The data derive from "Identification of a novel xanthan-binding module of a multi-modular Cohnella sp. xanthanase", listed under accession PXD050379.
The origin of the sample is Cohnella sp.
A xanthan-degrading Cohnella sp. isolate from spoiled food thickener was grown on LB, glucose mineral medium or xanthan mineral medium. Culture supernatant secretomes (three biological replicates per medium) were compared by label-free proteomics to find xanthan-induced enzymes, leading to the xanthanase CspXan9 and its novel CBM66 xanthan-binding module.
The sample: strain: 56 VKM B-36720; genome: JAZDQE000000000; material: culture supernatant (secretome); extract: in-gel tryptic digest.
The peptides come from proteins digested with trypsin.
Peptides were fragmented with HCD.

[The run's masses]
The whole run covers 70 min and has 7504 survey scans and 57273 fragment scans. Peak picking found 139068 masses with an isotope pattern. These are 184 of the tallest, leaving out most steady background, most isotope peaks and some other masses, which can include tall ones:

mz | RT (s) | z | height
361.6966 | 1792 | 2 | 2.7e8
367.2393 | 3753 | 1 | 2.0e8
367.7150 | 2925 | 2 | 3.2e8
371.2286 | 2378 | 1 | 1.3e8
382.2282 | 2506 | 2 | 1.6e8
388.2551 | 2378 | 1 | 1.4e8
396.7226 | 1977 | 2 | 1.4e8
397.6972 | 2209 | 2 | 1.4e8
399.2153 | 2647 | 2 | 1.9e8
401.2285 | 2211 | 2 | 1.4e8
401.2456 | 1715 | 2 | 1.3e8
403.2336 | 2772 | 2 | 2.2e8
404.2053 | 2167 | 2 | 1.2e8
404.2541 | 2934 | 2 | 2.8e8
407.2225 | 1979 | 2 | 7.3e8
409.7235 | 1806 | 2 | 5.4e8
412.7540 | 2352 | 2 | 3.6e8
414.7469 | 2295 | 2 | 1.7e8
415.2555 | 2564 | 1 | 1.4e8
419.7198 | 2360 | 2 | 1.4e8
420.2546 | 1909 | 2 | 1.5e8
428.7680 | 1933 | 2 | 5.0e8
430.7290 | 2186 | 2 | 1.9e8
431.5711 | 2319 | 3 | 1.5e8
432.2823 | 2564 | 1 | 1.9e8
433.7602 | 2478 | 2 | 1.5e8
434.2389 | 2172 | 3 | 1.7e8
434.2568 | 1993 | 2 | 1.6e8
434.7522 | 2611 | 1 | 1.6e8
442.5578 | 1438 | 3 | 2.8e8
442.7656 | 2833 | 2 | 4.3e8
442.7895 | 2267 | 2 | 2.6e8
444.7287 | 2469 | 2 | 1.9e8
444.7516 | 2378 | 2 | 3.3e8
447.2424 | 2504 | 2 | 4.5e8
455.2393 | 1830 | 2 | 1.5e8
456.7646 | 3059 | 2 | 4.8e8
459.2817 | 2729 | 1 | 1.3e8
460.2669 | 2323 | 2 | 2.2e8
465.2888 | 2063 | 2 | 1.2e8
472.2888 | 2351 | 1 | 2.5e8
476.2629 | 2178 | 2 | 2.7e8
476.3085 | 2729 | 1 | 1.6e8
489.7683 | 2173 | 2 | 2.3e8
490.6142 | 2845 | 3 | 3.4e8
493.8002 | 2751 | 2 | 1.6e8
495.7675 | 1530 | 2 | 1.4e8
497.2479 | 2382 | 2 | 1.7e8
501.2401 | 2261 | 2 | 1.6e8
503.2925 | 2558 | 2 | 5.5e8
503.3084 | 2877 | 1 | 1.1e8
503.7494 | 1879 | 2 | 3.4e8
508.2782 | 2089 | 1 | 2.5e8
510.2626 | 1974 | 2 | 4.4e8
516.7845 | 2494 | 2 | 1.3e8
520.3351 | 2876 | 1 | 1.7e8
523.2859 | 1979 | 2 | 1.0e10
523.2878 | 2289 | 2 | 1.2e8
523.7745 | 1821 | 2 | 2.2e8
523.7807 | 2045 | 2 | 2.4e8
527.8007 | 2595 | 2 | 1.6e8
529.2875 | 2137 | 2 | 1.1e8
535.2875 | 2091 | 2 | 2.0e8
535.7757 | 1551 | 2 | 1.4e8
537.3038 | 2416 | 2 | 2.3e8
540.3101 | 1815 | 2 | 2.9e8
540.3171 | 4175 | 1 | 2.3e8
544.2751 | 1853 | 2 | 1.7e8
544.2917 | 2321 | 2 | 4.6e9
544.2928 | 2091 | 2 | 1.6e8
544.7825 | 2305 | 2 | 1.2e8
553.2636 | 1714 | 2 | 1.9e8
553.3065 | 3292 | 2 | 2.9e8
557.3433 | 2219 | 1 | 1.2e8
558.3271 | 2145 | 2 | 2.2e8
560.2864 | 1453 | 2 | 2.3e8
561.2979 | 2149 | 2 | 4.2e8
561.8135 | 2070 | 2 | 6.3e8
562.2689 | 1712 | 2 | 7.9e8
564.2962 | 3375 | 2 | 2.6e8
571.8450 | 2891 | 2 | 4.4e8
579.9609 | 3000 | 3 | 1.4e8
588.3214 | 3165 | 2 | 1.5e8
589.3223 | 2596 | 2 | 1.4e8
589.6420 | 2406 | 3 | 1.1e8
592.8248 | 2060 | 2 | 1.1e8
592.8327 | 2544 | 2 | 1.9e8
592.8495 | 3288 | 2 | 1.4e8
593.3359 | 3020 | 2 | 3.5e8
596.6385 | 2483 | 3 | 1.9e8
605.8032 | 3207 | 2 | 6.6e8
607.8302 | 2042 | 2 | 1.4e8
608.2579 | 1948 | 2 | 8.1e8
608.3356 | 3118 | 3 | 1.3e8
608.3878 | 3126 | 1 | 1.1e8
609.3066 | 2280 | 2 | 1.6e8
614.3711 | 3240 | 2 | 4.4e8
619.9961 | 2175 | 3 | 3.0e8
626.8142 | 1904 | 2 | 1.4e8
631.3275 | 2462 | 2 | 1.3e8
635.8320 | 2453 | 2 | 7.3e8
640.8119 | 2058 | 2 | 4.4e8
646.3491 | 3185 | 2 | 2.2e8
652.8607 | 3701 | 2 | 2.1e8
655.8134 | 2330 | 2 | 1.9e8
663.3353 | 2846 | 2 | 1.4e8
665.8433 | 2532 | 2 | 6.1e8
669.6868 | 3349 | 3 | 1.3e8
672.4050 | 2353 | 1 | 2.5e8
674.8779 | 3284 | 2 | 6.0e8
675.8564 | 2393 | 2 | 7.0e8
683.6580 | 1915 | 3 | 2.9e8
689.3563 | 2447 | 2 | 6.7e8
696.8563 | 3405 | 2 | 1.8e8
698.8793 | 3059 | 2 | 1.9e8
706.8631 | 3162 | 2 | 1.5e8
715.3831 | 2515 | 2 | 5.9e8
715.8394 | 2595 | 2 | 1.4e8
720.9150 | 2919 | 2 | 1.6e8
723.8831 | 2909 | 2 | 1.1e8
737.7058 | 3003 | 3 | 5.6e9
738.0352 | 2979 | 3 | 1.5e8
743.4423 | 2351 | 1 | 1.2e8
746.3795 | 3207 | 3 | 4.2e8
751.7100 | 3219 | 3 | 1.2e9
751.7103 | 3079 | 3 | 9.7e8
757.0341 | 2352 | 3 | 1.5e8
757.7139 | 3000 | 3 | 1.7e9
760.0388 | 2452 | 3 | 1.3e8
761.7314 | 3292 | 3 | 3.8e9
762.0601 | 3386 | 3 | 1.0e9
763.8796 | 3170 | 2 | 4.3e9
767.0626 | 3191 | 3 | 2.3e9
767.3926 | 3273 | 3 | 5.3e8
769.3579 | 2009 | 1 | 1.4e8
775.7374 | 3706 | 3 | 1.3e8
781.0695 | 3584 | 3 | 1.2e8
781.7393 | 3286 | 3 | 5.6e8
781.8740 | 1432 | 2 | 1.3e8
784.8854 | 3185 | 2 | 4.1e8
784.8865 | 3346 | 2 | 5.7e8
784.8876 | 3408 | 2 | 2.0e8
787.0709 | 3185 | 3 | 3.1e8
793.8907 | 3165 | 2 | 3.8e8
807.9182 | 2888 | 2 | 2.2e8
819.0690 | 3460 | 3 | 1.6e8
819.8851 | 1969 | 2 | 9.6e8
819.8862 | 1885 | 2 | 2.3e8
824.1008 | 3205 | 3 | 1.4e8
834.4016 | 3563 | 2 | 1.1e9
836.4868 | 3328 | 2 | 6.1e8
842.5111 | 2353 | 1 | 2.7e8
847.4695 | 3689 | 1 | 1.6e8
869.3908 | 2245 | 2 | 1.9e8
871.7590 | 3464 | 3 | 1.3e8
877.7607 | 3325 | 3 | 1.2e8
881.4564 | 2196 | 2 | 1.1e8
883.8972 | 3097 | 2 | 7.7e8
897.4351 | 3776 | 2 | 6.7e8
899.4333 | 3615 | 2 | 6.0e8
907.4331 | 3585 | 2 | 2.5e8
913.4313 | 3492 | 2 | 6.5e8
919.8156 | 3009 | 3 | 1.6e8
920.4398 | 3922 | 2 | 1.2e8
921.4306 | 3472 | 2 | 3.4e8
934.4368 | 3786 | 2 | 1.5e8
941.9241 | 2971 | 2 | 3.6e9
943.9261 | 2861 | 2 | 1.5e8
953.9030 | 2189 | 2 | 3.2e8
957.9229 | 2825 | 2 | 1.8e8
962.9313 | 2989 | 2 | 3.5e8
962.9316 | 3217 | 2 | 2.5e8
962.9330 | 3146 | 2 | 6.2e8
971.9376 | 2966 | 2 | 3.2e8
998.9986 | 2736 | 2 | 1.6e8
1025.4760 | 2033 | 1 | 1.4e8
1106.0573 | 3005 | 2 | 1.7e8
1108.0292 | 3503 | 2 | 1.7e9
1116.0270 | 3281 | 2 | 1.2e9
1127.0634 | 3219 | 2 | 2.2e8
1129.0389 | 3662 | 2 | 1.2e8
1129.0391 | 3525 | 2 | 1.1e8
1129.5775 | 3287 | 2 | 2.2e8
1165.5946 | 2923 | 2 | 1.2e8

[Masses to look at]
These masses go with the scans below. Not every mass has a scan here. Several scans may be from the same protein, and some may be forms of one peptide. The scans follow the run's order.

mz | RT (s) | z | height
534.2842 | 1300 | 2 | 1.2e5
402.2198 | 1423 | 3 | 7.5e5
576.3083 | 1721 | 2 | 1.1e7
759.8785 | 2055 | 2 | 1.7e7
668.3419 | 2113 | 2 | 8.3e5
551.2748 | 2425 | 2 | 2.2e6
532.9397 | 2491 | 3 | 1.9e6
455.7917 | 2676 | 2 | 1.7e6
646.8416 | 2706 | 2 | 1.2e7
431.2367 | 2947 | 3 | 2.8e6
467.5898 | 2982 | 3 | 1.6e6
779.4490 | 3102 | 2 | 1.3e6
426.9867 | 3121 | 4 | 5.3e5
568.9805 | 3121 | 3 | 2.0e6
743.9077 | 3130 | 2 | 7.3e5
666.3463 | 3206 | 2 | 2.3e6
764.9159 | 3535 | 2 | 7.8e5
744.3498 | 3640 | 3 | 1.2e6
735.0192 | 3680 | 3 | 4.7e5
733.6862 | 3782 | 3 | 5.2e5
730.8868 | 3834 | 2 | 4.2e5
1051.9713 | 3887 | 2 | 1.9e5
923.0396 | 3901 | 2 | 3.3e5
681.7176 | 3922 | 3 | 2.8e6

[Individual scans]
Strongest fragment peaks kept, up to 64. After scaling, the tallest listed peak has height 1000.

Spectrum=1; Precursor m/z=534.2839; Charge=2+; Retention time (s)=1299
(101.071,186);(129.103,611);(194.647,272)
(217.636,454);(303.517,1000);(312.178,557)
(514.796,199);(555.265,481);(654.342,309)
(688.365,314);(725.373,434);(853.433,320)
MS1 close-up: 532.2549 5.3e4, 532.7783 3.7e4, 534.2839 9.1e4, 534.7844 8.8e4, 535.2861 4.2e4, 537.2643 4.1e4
Sequences that fit:
- ITQAVGADHR 0.98
From: Dihydroorotate dehydrogenase (quinone) (pyrD, A0ABT6TDQ5, Cohnella hashimotonis)
Fragment ions: 312.178 is y2+ | 555.265 is y5+ | 654.342 is y6+ | 725.373 is y7+ | 853.433 is y8+ | 101.071 is imm. Q

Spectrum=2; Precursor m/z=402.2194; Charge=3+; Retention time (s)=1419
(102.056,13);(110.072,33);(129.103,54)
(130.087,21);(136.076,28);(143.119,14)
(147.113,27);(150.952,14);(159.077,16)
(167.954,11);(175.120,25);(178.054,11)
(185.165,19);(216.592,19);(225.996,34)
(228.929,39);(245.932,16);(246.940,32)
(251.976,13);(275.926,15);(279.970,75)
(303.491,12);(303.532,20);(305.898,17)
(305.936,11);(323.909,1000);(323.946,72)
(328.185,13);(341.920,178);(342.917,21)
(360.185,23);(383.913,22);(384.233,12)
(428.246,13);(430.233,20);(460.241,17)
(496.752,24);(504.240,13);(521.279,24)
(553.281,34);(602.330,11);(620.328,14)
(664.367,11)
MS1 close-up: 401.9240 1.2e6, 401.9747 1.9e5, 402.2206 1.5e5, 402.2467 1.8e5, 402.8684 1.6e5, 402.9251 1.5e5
Sequences that fit:
- VLDEKETTAAK 0.75
From: Citramalate synthase (cimA, A0ABT6TF71, Cohnella hashimotonis), if the peptide is right
Fragment ions: 147.113 is y1+ | 620.328 is y6+ | 496.752 is y9++ | 553.281 is y10++ | 328.185 is b3+ | 129.103 is y1-H2O+ | 130.087 is y1-NH3+ | 430.233 is y8-H2O++ | 185.165 is a2+ | 102.056 is imm. E

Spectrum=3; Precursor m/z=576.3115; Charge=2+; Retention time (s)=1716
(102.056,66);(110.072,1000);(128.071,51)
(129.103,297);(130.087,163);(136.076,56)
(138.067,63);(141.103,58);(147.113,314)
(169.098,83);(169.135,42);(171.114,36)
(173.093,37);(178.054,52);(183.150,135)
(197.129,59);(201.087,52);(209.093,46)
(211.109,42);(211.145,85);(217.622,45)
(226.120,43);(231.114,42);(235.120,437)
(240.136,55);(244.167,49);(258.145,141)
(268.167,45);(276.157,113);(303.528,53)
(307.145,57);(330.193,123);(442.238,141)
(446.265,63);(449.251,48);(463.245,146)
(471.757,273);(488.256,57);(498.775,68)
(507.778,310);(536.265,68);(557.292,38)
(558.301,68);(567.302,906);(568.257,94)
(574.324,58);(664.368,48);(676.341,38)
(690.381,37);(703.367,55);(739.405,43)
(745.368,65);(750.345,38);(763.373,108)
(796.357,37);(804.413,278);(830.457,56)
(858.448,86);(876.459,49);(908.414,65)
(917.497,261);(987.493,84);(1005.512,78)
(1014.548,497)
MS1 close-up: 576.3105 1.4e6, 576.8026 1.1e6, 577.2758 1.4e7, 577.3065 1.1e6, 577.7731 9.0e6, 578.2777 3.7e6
Sequences that fit: not identified

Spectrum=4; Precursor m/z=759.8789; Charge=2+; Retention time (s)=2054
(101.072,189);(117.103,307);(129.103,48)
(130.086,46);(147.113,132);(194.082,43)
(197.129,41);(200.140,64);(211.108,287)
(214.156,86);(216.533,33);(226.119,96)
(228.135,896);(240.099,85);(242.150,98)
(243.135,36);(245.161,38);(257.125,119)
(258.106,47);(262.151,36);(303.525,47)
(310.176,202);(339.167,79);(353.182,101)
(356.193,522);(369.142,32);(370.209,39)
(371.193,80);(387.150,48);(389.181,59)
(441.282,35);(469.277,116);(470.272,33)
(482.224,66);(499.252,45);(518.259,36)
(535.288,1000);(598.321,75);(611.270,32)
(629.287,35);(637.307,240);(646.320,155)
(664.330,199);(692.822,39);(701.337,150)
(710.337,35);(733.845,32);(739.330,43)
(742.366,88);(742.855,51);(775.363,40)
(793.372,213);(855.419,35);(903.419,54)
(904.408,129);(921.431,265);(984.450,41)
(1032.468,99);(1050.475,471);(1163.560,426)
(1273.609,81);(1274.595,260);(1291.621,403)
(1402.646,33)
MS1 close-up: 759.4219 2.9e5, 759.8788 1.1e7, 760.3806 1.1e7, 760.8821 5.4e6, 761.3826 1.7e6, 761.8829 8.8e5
Sequences that fit:
- VQQLEQEEPQYK 0.99
From: DUF1657 domain-containing protein (KB449_28365, A0ABT6TPX9, Cohnella hashimotonis)
Fragment ions: 147.113 is y1+ | 310.176 is y2+ | 535.288 is y4+ | 664.330 is y5+ | 793.372 is y6+ | 921.431 is y7+ | 1050.475 is y8+ | 1163.560 is y9+ | 1291.621 is y10+ | 710.337 is y11++ | 228.135 is b2+ | 356.193 is b3+ | 469.277 is b4+ | 598.321 is b5+ | 855.419 is b7+ | 129.103 is y1-H2O+ | 130.086 is y1-NH3+ | 518.259 is y4-NH3+ | 775.363 is y6-H2O+ | 903.419 is y7-H2O+ | 904.408 is y7-NH3+ | 1032.468 is y8-H2O+ | 1273.609 is y10-H2O+ | 1274.595 is y10-NH3+ | 637.307 is y10-H2O++ | 1402.646 is y11-NH3+ | 701.337 is y11-H2O++ | 211.108 is b2-NH3+ | 339.167 is b3-NH3+ | 200.140 is a2+ | 441.282 is a4+ | 214.156 is internal QL-CO | 226.119 is internal PQ | 240.099 is internal EQ-H2O | 242.150 is internal QL | 243.135 is internal LE | 257.125 is internal QQ | 258.106 is internal EQ | 353.182 is internal QLE-H2O | 369.142 is internal EQE-H2O | 370.209 is internal QQL | 371.193 is internal QLE | 387.150 is internal EQE | 389.181 is internal PQY | 499.252 is internal QQLE | 101.072 is imm. Q

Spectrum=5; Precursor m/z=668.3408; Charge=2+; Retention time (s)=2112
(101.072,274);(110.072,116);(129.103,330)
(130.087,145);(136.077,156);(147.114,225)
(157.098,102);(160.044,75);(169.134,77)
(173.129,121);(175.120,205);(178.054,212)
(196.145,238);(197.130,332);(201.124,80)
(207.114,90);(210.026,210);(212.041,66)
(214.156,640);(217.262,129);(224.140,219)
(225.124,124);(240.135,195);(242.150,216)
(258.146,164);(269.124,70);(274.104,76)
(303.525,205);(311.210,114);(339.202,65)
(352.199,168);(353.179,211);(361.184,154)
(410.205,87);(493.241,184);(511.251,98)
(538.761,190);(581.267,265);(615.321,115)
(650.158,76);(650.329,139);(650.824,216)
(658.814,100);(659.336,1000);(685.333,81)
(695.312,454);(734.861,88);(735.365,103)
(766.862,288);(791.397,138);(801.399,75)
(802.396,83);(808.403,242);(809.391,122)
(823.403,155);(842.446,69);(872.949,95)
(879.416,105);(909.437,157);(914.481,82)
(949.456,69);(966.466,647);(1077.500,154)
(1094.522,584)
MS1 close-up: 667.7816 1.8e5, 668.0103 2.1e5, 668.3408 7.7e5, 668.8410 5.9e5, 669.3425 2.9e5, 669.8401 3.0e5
Sequences that fit:
- QIQGTINGYGER 0.99
From: Citramalate synthase (cimA, A0ABT6TF71, Cohnella hashimotonis)
Fragment ions: 175.120 is y1+ | 361.184 is y3+ | 581.267 is y5+ | 695.312 is y6+ | 808.403 is y7+ | 909.437 is y8+ | 966.466 is y9+ | 1094.522 is y10+ | 242.150 is b2+ | 1077.500 is y10-NH3+ | 538.761 is y10-H2O++ | 224.140 is b2-H2O+ | 225.124 is b2-NH3+ | 352.199 is b3-H2O+ | 353.179 is b3-NH3+ | 410.205 is b4-NH3+ | 511.251 is b5-NH3+ | 101.072 is a1+ | 214.156 is a2+ | 659.336 is precursor-H2O++ | 136.077 is imm. Y

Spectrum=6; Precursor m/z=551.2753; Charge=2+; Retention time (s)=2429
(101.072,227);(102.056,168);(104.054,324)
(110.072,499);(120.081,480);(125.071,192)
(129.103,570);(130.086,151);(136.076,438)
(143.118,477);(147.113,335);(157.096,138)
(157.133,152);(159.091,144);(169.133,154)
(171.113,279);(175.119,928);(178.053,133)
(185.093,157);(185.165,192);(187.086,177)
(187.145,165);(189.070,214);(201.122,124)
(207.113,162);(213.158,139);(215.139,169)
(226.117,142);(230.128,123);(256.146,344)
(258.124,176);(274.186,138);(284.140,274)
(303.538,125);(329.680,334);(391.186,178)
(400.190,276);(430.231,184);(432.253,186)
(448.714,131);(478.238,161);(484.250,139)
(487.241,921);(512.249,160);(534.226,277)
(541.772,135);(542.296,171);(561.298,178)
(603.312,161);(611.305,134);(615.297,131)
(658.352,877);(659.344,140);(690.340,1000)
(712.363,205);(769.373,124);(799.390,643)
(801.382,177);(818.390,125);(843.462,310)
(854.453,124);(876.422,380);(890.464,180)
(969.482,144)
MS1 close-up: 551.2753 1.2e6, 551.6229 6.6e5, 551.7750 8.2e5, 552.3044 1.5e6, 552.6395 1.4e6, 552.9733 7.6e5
Sequences that fit:
- GIEWNAPEGK as its M+1 isotope 0.55
From: Urea ABC transporter substrate-binding protein (urtA, A0ABT6TRF2, Cohnella hashimotonis), if the peptide is right
Fragment ions: 147.113 is y1+ | 430.231 is y4+ | 801.382 is y7+ | 171.113 is b2+ | 129.103 is y1-H2O+ | 130.086 is y1-NH3+ | 484.250 is y5-NH3+ | 143.118 is a2+ | 541.772 is precursor-H2O++ | 102.056 is imm. E | 159.091 is imm. W

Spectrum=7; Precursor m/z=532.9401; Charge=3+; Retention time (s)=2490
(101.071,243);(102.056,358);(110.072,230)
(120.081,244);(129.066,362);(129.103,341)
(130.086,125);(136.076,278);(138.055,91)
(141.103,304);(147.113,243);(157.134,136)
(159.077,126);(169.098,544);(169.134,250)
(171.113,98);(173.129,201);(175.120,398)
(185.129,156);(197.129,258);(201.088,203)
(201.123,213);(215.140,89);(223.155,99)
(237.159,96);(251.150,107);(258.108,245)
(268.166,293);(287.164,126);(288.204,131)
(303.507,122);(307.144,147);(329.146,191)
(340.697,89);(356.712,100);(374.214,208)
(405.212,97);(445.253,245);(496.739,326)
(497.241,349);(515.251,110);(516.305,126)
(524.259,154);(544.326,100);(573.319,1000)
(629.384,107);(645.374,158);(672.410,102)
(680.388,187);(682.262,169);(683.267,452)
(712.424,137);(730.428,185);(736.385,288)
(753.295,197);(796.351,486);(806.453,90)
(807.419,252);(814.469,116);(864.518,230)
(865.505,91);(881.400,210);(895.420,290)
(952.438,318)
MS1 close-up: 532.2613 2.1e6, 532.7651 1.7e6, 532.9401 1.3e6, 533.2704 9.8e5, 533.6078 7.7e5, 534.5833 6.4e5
Sequences that fit:
- M[+15.9949]RVIITLAC[+57.0215]TNC[+57.0215]K as its M+1 isotope 0.80
From: Large ribosomal subunit protein bL33 (rpmG, A0ABT6TAK2, Cohnella hashimotonis), if the peptide is right
Fragment ions: 147.113 is y1+ | 307.144 is y2+ | 682.262 is y5+ | 753.295 is y6+ | 516.305 is b4+ | 629.384 is b5+ | 730.428 is b6+ | 129.103 is y1-H2O+ | 130.086 is y1-NH3+ | 712.424 is b6-H2O+ | 356.712 is b6-H2O++ | 683.267 is y5+ isotope

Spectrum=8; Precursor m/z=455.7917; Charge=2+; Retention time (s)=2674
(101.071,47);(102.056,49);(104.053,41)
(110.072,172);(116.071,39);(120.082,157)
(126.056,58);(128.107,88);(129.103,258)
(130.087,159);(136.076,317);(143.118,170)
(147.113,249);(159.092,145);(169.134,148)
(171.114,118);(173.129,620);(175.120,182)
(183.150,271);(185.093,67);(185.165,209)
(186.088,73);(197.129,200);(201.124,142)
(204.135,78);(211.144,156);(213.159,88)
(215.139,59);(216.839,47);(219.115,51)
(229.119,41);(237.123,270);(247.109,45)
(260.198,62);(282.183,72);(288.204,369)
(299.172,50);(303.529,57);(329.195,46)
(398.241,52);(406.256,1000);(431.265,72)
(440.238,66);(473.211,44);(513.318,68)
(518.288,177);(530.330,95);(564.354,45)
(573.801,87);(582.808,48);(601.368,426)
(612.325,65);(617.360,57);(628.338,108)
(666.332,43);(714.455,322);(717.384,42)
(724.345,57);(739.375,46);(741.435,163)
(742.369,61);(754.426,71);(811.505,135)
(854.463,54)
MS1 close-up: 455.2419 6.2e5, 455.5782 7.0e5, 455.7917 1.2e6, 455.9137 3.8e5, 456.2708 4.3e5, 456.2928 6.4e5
Sequences that fit:
- VPLAVNIGK 0.99
From: Dihydroorotate dehydrogenase (quinone) (pyrD, A0ABT6TDQ5, Cohnella hashimotonis)
Fragment ions: 147.113 is y1+ | 204.135 is y2+ | 431.265 is y4+ | 530.330 is y5+ | 601.368 is y6+ | 714.455 is y7+ | 811.505 is y8+ | 406.256 is y8++ | 197.129 is b2+ | 129.103 is y1-H2O+ | 130.087 is y1-NH3+ | 169.134 is a2+ | 282.183 is internal PLA | 398.241 is internal LAVN

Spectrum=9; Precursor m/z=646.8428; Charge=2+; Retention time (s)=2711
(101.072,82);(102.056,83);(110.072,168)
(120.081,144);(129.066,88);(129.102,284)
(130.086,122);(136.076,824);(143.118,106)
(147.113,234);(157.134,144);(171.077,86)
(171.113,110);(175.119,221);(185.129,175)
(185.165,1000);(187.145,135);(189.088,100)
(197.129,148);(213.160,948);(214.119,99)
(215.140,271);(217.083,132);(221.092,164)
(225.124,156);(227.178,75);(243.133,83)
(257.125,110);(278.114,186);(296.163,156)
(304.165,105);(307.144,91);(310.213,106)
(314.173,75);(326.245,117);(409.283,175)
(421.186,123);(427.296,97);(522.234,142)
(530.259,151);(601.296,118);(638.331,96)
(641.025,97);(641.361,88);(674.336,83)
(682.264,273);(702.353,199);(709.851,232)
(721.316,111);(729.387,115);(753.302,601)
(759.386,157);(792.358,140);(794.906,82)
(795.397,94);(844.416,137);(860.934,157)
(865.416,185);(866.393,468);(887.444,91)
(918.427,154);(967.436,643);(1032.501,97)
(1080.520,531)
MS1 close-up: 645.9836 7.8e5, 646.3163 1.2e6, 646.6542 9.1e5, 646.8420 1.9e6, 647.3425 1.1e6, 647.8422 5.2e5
Sequences that fit:
- VIITLAC[+57.0215]TNC[+57.0215]K 0.99
From: Large ribosomal subunit protein bL33 (rpmG, A0ABT6TAK2, Cohnella hashimotonis)
Fragment ions: 147.113 is y1+ | 307.144 is y2+ | 421.186 is y3+ | 522.234 is y4+ | 682.264 is y5+ | 753.302 is y6+ | 866.393 is y7+ | 967.436 is y8+ | 1080.520 is y9+ | 213.160 is b2+ | 326.245 is b3+ | 427.296 is b4+ | 129.102 is y1-H2O+ | 130.086 is y1-NH3+ | 409.283 is b4-H2O+ | 185.165 is a2+ | 638.331 is precursor-NH3++ | 157.134 is internal LA-CO | 185.129 is internal LA | 187.145 is internal IT-CO | 197.129 is internal IT-H2O | 215.140 is internal IT | 227.178 is internal II

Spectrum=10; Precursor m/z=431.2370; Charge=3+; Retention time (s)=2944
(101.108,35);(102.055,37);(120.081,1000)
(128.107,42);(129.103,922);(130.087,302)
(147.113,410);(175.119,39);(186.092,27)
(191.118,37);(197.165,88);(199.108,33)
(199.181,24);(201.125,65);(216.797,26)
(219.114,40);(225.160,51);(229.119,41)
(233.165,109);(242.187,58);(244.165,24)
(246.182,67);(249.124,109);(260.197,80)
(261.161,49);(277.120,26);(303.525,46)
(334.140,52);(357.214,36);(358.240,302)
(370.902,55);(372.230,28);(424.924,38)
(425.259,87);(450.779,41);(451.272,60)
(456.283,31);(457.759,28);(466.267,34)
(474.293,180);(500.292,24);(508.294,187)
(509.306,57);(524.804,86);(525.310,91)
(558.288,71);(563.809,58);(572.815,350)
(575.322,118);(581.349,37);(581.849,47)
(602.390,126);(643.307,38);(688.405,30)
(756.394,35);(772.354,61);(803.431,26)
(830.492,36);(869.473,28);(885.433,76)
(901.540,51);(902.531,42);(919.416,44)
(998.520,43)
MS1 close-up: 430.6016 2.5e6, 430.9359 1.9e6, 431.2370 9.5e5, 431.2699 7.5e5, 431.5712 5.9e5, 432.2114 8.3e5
Sequences that fit:
- FEDRIEEILK 0.99
From: Probable transaldolase (fsa, A0ABT6TH84, Cohnella hashimotonis)
Fragment ions: 147.113 is y1+ | 260.197 is y2+ | 450.779 is y7++ | 508.294 is y8++ | 572.815 is y9++ | 277.120 is b2+ | 919.416 is b7+ | 129.103 is y1-H2O+ | 130.087 is y1-NH3+ | 242.187 is y2-H2O+ | 563.809 is y9-H2O++ | 249.124 is a2+ | 101.108 is imm. K | 102.055 is imm. E | 120.081 is imm. F

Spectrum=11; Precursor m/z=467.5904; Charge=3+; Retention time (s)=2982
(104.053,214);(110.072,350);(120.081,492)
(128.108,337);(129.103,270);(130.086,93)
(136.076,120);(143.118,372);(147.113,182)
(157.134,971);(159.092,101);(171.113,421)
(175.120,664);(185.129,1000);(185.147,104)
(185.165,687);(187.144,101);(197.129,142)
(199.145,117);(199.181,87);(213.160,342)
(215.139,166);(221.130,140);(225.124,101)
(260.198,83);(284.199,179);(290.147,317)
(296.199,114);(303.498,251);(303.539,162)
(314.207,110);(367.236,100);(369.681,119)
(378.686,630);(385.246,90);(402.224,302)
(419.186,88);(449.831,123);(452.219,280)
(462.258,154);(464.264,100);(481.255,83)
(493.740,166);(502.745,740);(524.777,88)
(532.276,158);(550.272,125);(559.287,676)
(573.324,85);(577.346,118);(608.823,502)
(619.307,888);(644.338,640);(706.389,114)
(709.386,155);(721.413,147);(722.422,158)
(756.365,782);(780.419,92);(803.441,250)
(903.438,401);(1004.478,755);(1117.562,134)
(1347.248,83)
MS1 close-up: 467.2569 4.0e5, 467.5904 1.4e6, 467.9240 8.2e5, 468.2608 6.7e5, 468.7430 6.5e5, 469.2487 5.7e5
Sequences that fit:
- IAVITFHSLEDR 0.99
From: Ribosomal RNA small subunit methyltransferase H (rsmH, A0ABT6TIB6, Cohnella hashimotonis)
Fragment ions: 175.120 is y1+ | 290.147 is y2+ | 419.186 is y3+ | 532.276 is y4+ | 619.307 is y5+ | 756.365 is y6+ | 378.686 is y6++ | 903.438 is y7+ | 452.219 is y7++ | 1004.478 is y8+ | 502.745 is y8++ | 1117.562 is y9+ | 559.287 is y9++ | 608.823 is y10++ | 644.338 is y11++ | 185.129 is b2+ | 284.199 is b3+ | 369.681 is y6-H2O++ | 493.740 is y8-H2O++ | 157.134 is a2+ | 143.118 is internal AV-CO | 171.113 is internal AV | 185.165 is internal VI-CO | 187.144 is internal IT-CO | 197.129 is internal IT-H2O | 213.160 is internal VI | 215.139 is internal IT | 296.199 is internal VIT-H2O | 314.207 is internal VIT | 385.246 is internal AVIT | 110.072 is imm. H | 120.081 is imm. F

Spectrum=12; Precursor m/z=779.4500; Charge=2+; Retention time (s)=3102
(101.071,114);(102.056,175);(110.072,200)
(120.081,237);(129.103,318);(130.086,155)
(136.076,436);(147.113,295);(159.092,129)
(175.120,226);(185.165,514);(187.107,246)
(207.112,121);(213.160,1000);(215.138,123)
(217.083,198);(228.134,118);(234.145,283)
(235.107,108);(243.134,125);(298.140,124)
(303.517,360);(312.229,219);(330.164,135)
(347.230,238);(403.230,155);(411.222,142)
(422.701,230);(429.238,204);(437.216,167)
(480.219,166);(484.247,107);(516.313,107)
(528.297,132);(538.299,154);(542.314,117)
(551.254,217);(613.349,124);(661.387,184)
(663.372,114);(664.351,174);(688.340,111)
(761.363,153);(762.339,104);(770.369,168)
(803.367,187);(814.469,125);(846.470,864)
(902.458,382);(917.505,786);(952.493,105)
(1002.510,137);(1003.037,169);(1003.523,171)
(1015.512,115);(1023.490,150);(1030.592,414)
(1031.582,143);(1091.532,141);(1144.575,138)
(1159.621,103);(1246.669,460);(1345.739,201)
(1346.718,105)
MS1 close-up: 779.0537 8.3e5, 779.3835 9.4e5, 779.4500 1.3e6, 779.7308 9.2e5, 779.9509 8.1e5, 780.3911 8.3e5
Sequences that fit:
- VLVSELAGQSNILSK 0.99
From: Citramalate synthase (cimA, A0ABT6TF71, Cohnella hashimotonis)
Fragment ions: 147.113 is y1+ | 234.145 is y2+ | 347.230 is y3+ | 661.387 is y6+ | 846.470 is y8+ | 917.505 is y9+ | 1030.592 is y10+ | 1246.669 is y12+ | 1345.739 is y13+ | 213.160 is b2+ | 312.229 is b3+ | 129.103 is y1-H2O+ | 130.086 is y1-NH3+ | 185.165 is a2+ | 187.107 is internal VS | 215.138 is internal EL-CO | 217.083 is internal SE | 228.134 is internal NI | 243.134 is internal EL | 330.164 is internal SEL | 429.238 is internal LVSE | 101.071 is imm. Q | 102.056 is imm. E

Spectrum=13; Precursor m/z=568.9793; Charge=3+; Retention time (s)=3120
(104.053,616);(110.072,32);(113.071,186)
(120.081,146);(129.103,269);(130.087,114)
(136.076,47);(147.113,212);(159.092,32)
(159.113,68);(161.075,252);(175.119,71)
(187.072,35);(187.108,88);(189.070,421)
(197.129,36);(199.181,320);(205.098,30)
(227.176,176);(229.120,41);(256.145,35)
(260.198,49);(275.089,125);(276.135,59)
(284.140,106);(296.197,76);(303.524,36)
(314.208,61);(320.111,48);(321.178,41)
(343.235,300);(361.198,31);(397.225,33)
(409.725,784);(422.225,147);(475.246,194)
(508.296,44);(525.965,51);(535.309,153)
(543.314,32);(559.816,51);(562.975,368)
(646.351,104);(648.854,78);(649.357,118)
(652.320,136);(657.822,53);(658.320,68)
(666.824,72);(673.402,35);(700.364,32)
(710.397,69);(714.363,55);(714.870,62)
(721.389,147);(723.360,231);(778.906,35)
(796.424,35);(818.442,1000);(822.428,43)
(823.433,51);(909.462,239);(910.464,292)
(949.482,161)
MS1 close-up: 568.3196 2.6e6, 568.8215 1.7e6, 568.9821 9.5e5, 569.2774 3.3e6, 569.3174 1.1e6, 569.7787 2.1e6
Against scan 10, this peptide measures about 413.23 Da heavier. Shared peaks include that scan's y1+, y2+ and y8++.
Sequences that fit:
- EGVKFEDRIEEILK 0.99
From: Probable transaldolase (fsa, A0ABT6TH84, Cohnella hashimotonis)
Fragment ions: 147.113 is y1+ | 260.198 is y2+ | 508.296 is y8++ | 646.351 is y10++ | 710.397 is y11++ | 525.965 is y13+++ | 187.072 is b2+ | 666.824 is b11++ | 129.103 is y1-H2O+ | 130.087 is y1-NH3+ | 657.822 is b11-H2O++ | 658.320 is b11-NH3++ | 714.363 is b12-H2O++ | 562.975 is precursor-H2O+++ | 120.081 is imm. F | 714.870 is b12-H2O++ isotope

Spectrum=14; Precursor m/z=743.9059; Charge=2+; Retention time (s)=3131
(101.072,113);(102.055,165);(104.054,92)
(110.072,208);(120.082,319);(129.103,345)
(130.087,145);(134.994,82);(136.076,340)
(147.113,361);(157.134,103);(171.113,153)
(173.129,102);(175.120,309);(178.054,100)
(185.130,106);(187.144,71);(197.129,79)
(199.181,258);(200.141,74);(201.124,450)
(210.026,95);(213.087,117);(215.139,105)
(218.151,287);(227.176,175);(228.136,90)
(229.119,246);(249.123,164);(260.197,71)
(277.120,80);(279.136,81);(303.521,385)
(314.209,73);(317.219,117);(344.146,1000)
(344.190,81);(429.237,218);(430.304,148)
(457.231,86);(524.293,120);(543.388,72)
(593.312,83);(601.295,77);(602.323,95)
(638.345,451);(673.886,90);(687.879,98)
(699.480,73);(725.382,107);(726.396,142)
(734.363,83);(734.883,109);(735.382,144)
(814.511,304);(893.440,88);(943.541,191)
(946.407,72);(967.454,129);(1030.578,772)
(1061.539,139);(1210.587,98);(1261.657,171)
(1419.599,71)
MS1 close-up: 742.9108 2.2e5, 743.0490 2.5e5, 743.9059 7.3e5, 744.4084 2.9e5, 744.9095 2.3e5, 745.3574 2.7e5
Sequences that fit:
- LDDISEDGVLLVAK 0.99
From: Probable transaldolase (fsa, A0ABT6TH84, Cohnella hashimotonis)
Fragment ions: 147.113 is y1+ | 218.151 is y2+ | 317.219 is y3+ | 430.304 is y4+ | 543.388 is y5+ | 699.480 is y7+ | 814.511 is y8+ | 943.541 is y9+ | 1030.578 is y10+ | 229.119 is b2+ | 344.146 is b3+ | 457.231 is b4+ | 129.103 is y1-H2O+ | 130.087 is y1-NH3+ | 200.141 is y2-H2O+ | 201.124 is a2+ | 429.237 is a4+ | 102.055 is imm. E

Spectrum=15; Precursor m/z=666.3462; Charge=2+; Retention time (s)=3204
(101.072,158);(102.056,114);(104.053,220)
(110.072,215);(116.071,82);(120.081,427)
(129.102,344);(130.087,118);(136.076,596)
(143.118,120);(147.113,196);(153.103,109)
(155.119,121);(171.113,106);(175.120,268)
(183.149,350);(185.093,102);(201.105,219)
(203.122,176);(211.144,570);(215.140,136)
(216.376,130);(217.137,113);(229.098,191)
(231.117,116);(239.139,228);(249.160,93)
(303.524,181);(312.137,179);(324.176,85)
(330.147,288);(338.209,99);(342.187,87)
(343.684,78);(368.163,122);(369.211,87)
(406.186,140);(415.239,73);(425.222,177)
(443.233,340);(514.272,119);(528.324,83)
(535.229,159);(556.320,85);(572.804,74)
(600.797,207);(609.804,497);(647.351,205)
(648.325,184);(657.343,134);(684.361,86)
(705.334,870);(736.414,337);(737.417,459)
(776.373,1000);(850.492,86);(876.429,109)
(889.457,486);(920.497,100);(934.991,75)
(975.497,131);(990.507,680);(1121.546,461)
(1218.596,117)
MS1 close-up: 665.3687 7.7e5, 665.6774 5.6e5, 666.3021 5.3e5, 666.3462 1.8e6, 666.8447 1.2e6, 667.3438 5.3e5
Sequences that fit:
- LPMTLAGLEAC[+57.0215]R 0.99
From: Probable transaldolase (fsa, A0ABT6TH84, Cohnella hashimotonis)
Fragment ions: 175.120 is y1+ | 406.186 is y3+ | 535.229 is y4+ | 705.334 is y6+ | 776.373 is y7+ | 889.457 is y8+ | 990.507 is y9+ | 1121.546 is y10+ | 1218.596 is y11+ | 609.804 is y11++ | 211.144 is b2+ | 342.187 is b3+ | 443.233 is b4+ | 556.320 is b5+ | 600.797 is y11-H2O++ | 324.176 is b3-H2O+ | 425.222 is b4-H2O+ | 183.149 is a2+ | 415.239 is a4+ | 528.324 is a5+ | 657.343 is precursor-H2O++ | 143.118 is internal GL-CO | 171.113 is internal GL | 215.140 is internal TL | 312.137 is internal PMT-H2O | 330.147 is internal PMT | 514.272 is internal PMTLA | 102.056 is imm. E | 104.053 is imm. M

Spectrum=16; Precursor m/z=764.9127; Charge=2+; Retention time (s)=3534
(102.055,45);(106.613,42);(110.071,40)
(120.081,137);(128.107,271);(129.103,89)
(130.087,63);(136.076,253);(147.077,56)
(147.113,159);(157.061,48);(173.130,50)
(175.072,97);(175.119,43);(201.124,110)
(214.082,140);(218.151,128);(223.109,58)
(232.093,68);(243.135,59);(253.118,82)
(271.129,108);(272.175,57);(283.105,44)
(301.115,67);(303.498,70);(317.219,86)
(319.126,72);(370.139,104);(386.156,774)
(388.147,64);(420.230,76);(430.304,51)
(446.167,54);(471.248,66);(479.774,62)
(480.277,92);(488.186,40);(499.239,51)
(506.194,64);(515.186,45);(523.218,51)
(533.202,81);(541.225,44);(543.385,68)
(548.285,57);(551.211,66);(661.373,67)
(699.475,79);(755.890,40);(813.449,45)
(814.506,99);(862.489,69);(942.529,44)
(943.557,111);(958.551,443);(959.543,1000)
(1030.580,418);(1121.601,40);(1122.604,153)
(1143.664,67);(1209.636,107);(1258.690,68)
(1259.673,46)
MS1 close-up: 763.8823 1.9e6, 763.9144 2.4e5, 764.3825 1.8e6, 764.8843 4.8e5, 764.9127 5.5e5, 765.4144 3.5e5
Against scan 14, this peptide measures about 42.01 Da heavier. The peaks in common include that scan's y2+, y3+, y4+, y5+, y7+, y8+, y9+ and y10+. Shifted by that mass: that scan's b2+ to 271.129, b3+ to 386.156, b4+ to 499.239.
Sequences that fit:
- [+42.0106]-LDDISEDGVLLVAK 0.85
From: Probable transaldolase (fsa, A0ABT6TH84, Cohnella hashimotonis)
Fragment ions: 147.113 is y1+ | 218.151 is y2+ | 317.219 is y3+ | 430.304 is y4+ | 543.385 is y5+ | 699.475 is y7+ | 814.506 is y8+ | 943.557 is y9+ | 1030.580 is y10+ | 1143.664 is y11+ | 1258.690 is y12+ | 271.129 is b2+ | 386.156 is b3+ | 499.239 is b4+ | 129.103 is y1-H2O+ | 130.087 is y1-NH3+ | 201.124 is y2-NH3+ | 253.118 is b2-H2O+ | 128.107 is a1+ | 243.135 is a2+ | 471.248 is a4+ | 102.055 is imm. E

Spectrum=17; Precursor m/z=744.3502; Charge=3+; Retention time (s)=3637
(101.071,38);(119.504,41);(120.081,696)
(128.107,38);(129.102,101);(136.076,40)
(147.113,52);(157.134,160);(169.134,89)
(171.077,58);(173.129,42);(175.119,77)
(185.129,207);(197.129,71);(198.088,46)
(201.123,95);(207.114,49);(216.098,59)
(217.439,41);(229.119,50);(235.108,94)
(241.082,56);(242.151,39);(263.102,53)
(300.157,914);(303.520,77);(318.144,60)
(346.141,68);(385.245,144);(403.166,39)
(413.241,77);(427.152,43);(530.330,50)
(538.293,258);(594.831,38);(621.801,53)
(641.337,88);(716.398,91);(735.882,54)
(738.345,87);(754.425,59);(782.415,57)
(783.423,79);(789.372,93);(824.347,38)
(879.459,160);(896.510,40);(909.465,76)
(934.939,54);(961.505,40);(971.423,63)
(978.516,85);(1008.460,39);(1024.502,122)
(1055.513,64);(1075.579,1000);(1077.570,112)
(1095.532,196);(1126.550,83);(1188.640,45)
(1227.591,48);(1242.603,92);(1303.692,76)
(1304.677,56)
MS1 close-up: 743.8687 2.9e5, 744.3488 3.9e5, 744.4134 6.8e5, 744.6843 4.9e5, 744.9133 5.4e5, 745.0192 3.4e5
Sequences that fit:
- QSFGSFTSFFADSW[+31.9898]SELKK 0.35
From: Protein translocase subunit SecE (secE, A0ABT6T950, Cohnella hashimotonis), if the peptide is right
Fragment ions: 147.113 is y1+ | 909.465 is y7+ | 1024.502 is y8+ | 1095.532 is y9+ | 1242.603 is y10+ | 621.801 is y10++ | 789.372 is y13++ | 934.939 is y16++ | 1008.460 is y17++ | 216.098 is b2+ | 129.102 is y1-H2O+ | 198.088 is b2-H2O+ | 346.141 is b3-NH3+ | 403.166 is b4-NH3+ | 824.347 is b8-H2O+ | 971.423 is b9-H2O+ | 101.071 is a1+ | 738.345 is precursor-H2O+++ | 120.081 is imm. F

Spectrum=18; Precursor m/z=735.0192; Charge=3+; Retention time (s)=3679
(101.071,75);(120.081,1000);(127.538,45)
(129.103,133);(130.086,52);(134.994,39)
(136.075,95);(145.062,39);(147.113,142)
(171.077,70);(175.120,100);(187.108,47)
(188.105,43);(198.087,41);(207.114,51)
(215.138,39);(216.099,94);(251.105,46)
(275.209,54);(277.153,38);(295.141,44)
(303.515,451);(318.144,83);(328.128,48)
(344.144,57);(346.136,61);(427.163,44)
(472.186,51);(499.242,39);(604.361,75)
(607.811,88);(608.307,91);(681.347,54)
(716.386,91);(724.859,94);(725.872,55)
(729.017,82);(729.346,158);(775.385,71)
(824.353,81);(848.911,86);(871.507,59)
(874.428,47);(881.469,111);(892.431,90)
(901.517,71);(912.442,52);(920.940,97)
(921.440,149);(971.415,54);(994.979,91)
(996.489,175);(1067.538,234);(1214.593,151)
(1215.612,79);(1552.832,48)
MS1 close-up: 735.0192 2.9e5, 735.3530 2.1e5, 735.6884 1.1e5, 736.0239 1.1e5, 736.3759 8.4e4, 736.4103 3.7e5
Sequences that fit:
- QSFGSFTSFFADSW[+3.9949]SELKK 0.85
From: Protein translocase subunit SecE (secE, A0ABT6T950, Cohnella hashimotonis)
Fragment ions: 147.113 is y1+ | 275.209 is y2+ | 604.361 is y5+ | 881.469 is y7+ | 996.489 is y8+ | 1067.538 is y9+ | 1214.593 is y10+ | 607.811 is y10++ | 681.347 is y11++ | 724.859 is y12++ | 775.385 is y13++ | 848.911 is y14++ | 892.431 is y15++ | 920.940 is y16++ | 216.099 is b2+ | 129.103 is y1-H2O+ | 130.086 is y1-NH3+ | 912.442 is y16-NH3++ | 198.087 is b2-H2O+ | 346.136 is b3-NH3+ | 824.353 is b8-H2O+ | 971.415 is b9-H2O+ | 101.071 is a1+ | 188.105 is a2+ | 729.017 is precursor-H2O+++ | 729.346 is precursor-NH3+++ | 145.062 is internal GS | 120.081 is imm. F | 921.440 is y16++ isotope

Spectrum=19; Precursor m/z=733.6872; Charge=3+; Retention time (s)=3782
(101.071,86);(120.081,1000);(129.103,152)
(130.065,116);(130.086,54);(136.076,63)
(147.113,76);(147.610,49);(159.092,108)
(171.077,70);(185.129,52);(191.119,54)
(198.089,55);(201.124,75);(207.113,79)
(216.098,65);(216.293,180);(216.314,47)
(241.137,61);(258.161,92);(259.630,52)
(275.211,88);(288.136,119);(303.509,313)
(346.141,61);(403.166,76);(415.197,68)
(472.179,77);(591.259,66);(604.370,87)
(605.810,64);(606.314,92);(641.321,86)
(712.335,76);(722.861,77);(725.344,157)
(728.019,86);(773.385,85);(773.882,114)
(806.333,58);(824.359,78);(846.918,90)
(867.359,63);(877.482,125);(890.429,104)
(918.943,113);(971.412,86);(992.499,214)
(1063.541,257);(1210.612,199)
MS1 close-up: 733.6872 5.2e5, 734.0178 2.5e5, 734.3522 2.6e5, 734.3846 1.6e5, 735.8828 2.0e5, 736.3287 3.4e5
Against scan 18, the neutral mass is about 4.00 Da lighter. Shared peaks include that scan's b2+, y1+, y2+ and y5+. Shifted by that mass, divided by the ion's charge: that scan's y7+ to 877.482, y8+ to 992.499, y9+ to 1063.541, y10+ to 1210.612, y10++ to 605.810.
Sequences that fit:
- QSFGSFTSFFADSWSELKK 0.99
From: Protein translocase subunit SecE (secE, A0ABT6T950, Cohnella hashimotonis)
Fragment ions: 147.113 is y1+ | 275.211 is y2+ | 604.370 is y5+ | 877.482 is y7+ | 992.499 is y8+ | 1063.541 is y9+ | 1210.612 is y10+ | 605.810 is y10++ | 722.861 is y12++ | 773.385 is y13++ | 846.918 is y14++ | 890.429 is y15++ | 918.943 is y16++ | 216.098 is b2+ | 129.103 is y1-H2O+ | 130.086 is y1-NH3+ | 198.089 is b2-H2O+ | 346.141 is b3-NH3+ | 403.166 is b4-NH3+ | 824.359 is b8-H2O+ | 101.071 is a1+ | 728.019 is precursor-NH3+++ | 120.081 is imm. F | 159.092 is imm. W | 606.314 is y10++ isotope | 773.882 is y13++ isotope

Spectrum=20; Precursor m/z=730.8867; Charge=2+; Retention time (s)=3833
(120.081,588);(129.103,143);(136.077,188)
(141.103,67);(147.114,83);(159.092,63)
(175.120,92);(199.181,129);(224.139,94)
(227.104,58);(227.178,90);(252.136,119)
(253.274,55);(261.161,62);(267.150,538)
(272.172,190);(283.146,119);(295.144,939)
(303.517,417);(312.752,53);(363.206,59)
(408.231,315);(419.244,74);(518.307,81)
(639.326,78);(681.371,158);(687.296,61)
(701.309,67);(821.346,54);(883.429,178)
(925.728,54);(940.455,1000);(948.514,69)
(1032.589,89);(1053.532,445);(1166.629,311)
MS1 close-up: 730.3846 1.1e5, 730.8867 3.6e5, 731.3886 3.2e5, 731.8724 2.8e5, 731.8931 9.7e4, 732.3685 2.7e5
Sequences that fit:
- FFLLGSDYVFPR 0.99
From: Urea ABC transporter substrate-binding protein (urtA, A0ABT6TRF2, Cohnella hashimotonis)
Fragment ions: 175.120 is y1+ | 272.172 is y2+ | 419.244 is y3+ | 518.307 is y4+ | 681.371 is y5+ | 883.429 is y7+ | 940.455 is y8+ | 1053.532 is y9+ | 1166.629 is y10+ | 295.144 is b2+ | 408.231 is b3+ | 267.150 is a2+ | 199.181 is internal LL-CO | 227.178 is internal LL | 261.161 is internal FL | 120.081 is imm. F | 136.077 is imm. Y

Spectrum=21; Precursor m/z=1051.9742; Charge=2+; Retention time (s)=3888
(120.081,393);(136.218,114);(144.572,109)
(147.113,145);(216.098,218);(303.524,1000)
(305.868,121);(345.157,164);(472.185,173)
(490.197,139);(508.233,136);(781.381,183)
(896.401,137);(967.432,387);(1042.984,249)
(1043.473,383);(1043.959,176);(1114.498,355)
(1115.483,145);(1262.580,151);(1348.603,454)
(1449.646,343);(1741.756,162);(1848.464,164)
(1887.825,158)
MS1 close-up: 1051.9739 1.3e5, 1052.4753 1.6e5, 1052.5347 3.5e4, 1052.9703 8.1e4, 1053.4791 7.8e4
Sequences that fit:
- QSFGSFTSFFADSW[+31.9898]SELK 0.35
From: Protein translocase subunit SecE (secE, A0ABT6T950, Cohnella hashimotonis), if the peptide is right
Fragment ions: 147.113 is y1+ | 781.381 is y6+ | 896.401 is y7+ | 967.432 is y8+ | 1114.498 is y9+ | 1348.603 is y11+ | 1449.646 is y12+ | 1887.825 is y16+ | 216.098 is b2+ | 345.157 is b3-H2O+ | 490.197 is b5-NH3+ | 1042.984 is precursor-H2O++ | 1043.473 is precursor-NH3++ | 120.081 is imm. F

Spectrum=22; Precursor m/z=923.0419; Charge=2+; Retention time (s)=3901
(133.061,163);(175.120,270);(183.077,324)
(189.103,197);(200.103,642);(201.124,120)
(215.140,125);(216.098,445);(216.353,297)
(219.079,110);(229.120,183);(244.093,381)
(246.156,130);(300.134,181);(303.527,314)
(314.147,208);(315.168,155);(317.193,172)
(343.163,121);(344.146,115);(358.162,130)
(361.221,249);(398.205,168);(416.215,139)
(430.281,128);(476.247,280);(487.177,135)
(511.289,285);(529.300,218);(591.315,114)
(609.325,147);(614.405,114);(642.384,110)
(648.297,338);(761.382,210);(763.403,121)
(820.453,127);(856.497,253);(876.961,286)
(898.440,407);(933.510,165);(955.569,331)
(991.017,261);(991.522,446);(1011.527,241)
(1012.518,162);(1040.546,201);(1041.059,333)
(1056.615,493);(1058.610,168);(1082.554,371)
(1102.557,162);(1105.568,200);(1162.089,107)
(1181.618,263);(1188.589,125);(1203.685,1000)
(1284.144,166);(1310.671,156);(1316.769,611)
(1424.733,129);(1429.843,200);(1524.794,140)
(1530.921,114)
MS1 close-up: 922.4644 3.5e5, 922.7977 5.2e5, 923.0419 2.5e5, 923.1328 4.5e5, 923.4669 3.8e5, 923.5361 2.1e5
Sequences that fit:
- TNVTLIFTVNQALLAAR 0.99
From: Probable transaldolase (fsa, A0ABT6TH84, Cohnella hashimotonis)
Fragment ions: 175.120 is y1+ | 246.156 is y2+ | 317.193 is y3+ | 430.281 is y4+ | 614.405 is y6+ | 856.497 is y8+ | 955.569 is y9+ | 1056.615 is y10+ | 1203.685 is y11+ | 1316.769 is y12+ | 1429.843 is y13+ | 1530.921 is y14+ | 216.098 is b2+ | 315.168 is b3+ | 416.215 is b4+ | 529.300 is b5+ | 642.384 is b6+ | 398.205 is b4-H2O+ | 511.289 is b5-H2O+ | 314.147 is internal NQA

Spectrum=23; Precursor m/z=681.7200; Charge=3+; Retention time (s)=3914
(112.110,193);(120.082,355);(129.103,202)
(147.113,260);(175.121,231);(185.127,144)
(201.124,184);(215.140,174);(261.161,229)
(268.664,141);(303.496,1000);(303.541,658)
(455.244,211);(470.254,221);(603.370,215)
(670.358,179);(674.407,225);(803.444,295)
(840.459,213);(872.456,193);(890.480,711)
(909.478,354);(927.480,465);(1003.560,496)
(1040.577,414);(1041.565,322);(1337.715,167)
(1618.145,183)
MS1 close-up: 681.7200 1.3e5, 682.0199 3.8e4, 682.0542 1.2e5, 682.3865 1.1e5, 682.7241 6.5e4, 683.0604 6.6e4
Sequences that fit: none found

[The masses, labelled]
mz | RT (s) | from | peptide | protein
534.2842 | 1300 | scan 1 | ITQAVGADHR | pyrD
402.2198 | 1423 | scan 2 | VLDEKETTAAK (uncertain) | cimA, if the peptide is right
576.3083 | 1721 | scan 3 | unlabelled | -
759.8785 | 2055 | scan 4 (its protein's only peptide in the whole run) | VQQLEQEEPQYK | DUF1657 domain-containing protein (A0ABT6TPX9) (rests on one peptide)
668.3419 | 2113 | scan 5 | QIQGTINGYGER | cimA
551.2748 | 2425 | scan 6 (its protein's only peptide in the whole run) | GIEWNAPEGK as its M+1 isotope (uncertain) | urtA, if the peptide is right (rests on one peptide)
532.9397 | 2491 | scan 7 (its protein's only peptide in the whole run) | M[+15.9949]RVIITLAC[+57.0215]TNC[+57.0215]K as its M+1 isotope (uncertain) | rpmG, if the peptide is right (rests on one peptide)
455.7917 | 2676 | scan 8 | VPLAVNIGK | pyrD
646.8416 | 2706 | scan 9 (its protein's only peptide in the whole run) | VIITLAC[+57.0215]TNC[+57.0215]K | rpmG (rests on one peptide)
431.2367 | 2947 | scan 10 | FEDRIEEILK | fsa
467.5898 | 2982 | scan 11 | IAVITFHSLEDR | rsmH
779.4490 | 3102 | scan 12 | VLVSELAGQSNILSK | cimA
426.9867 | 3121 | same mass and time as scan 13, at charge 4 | EGVKFEDRIEEILK | fsa
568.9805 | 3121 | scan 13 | EGVKFEDRIEEILK | fsa
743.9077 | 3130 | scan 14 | LDDISEDGVLLVAK | fsa
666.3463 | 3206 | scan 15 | LPMTLAGLEAC[+57.0215]R | fsa
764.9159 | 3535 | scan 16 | [+42.0106]-LDDISEDGVLLVAK | fsa
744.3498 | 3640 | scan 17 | QSFGSFTSFFADSW[+31.9898]SELKK (only a guess) | secE, if the peptide is right
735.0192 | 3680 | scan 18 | QSFGSFTSFFADSW[+3.9949]SELKK | secE
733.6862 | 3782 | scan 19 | QSFGSFTSFFADSWSELKK | secE
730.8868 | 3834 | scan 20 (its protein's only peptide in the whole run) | FFLLGSDYVFPR | urtA (rests on one peptide)
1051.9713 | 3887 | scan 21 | QSFGSFTSFFADSW[+31.9898]SELK (only a guess) | secE, if the peptide is right
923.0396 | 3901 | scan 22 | TNVTLIFTVNQALLAAR | fsa
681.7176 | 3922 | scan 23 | unlabelled | -

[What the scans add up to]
- Scans 1 and 8: 2 peptides of Dihydroorotate dehydrogenase (quinone) (pyrD, A0ABT6TDQ5, Cohnella hashimotonis). These scans cover residues 144-152 and 358-367 of its 368 residues.
- Scans 5 and 12: 2 peptides of Citramalate synthase (cimA, A0ABT6TF71, Cohnella hashimotonis). These scans cover residues 227-238 and 327-341 of its 537 residues. Scan 2 may belong here too.
- Scans 10, 13, 14, 15, 16 and 22: 5 peptides of Probable transaldolase (fsa, A0ABT6TH84, Cohnella hashimotonis). These scans cover residues 35-48, 91-102, 111-127 and 140-153 of its 221 residues.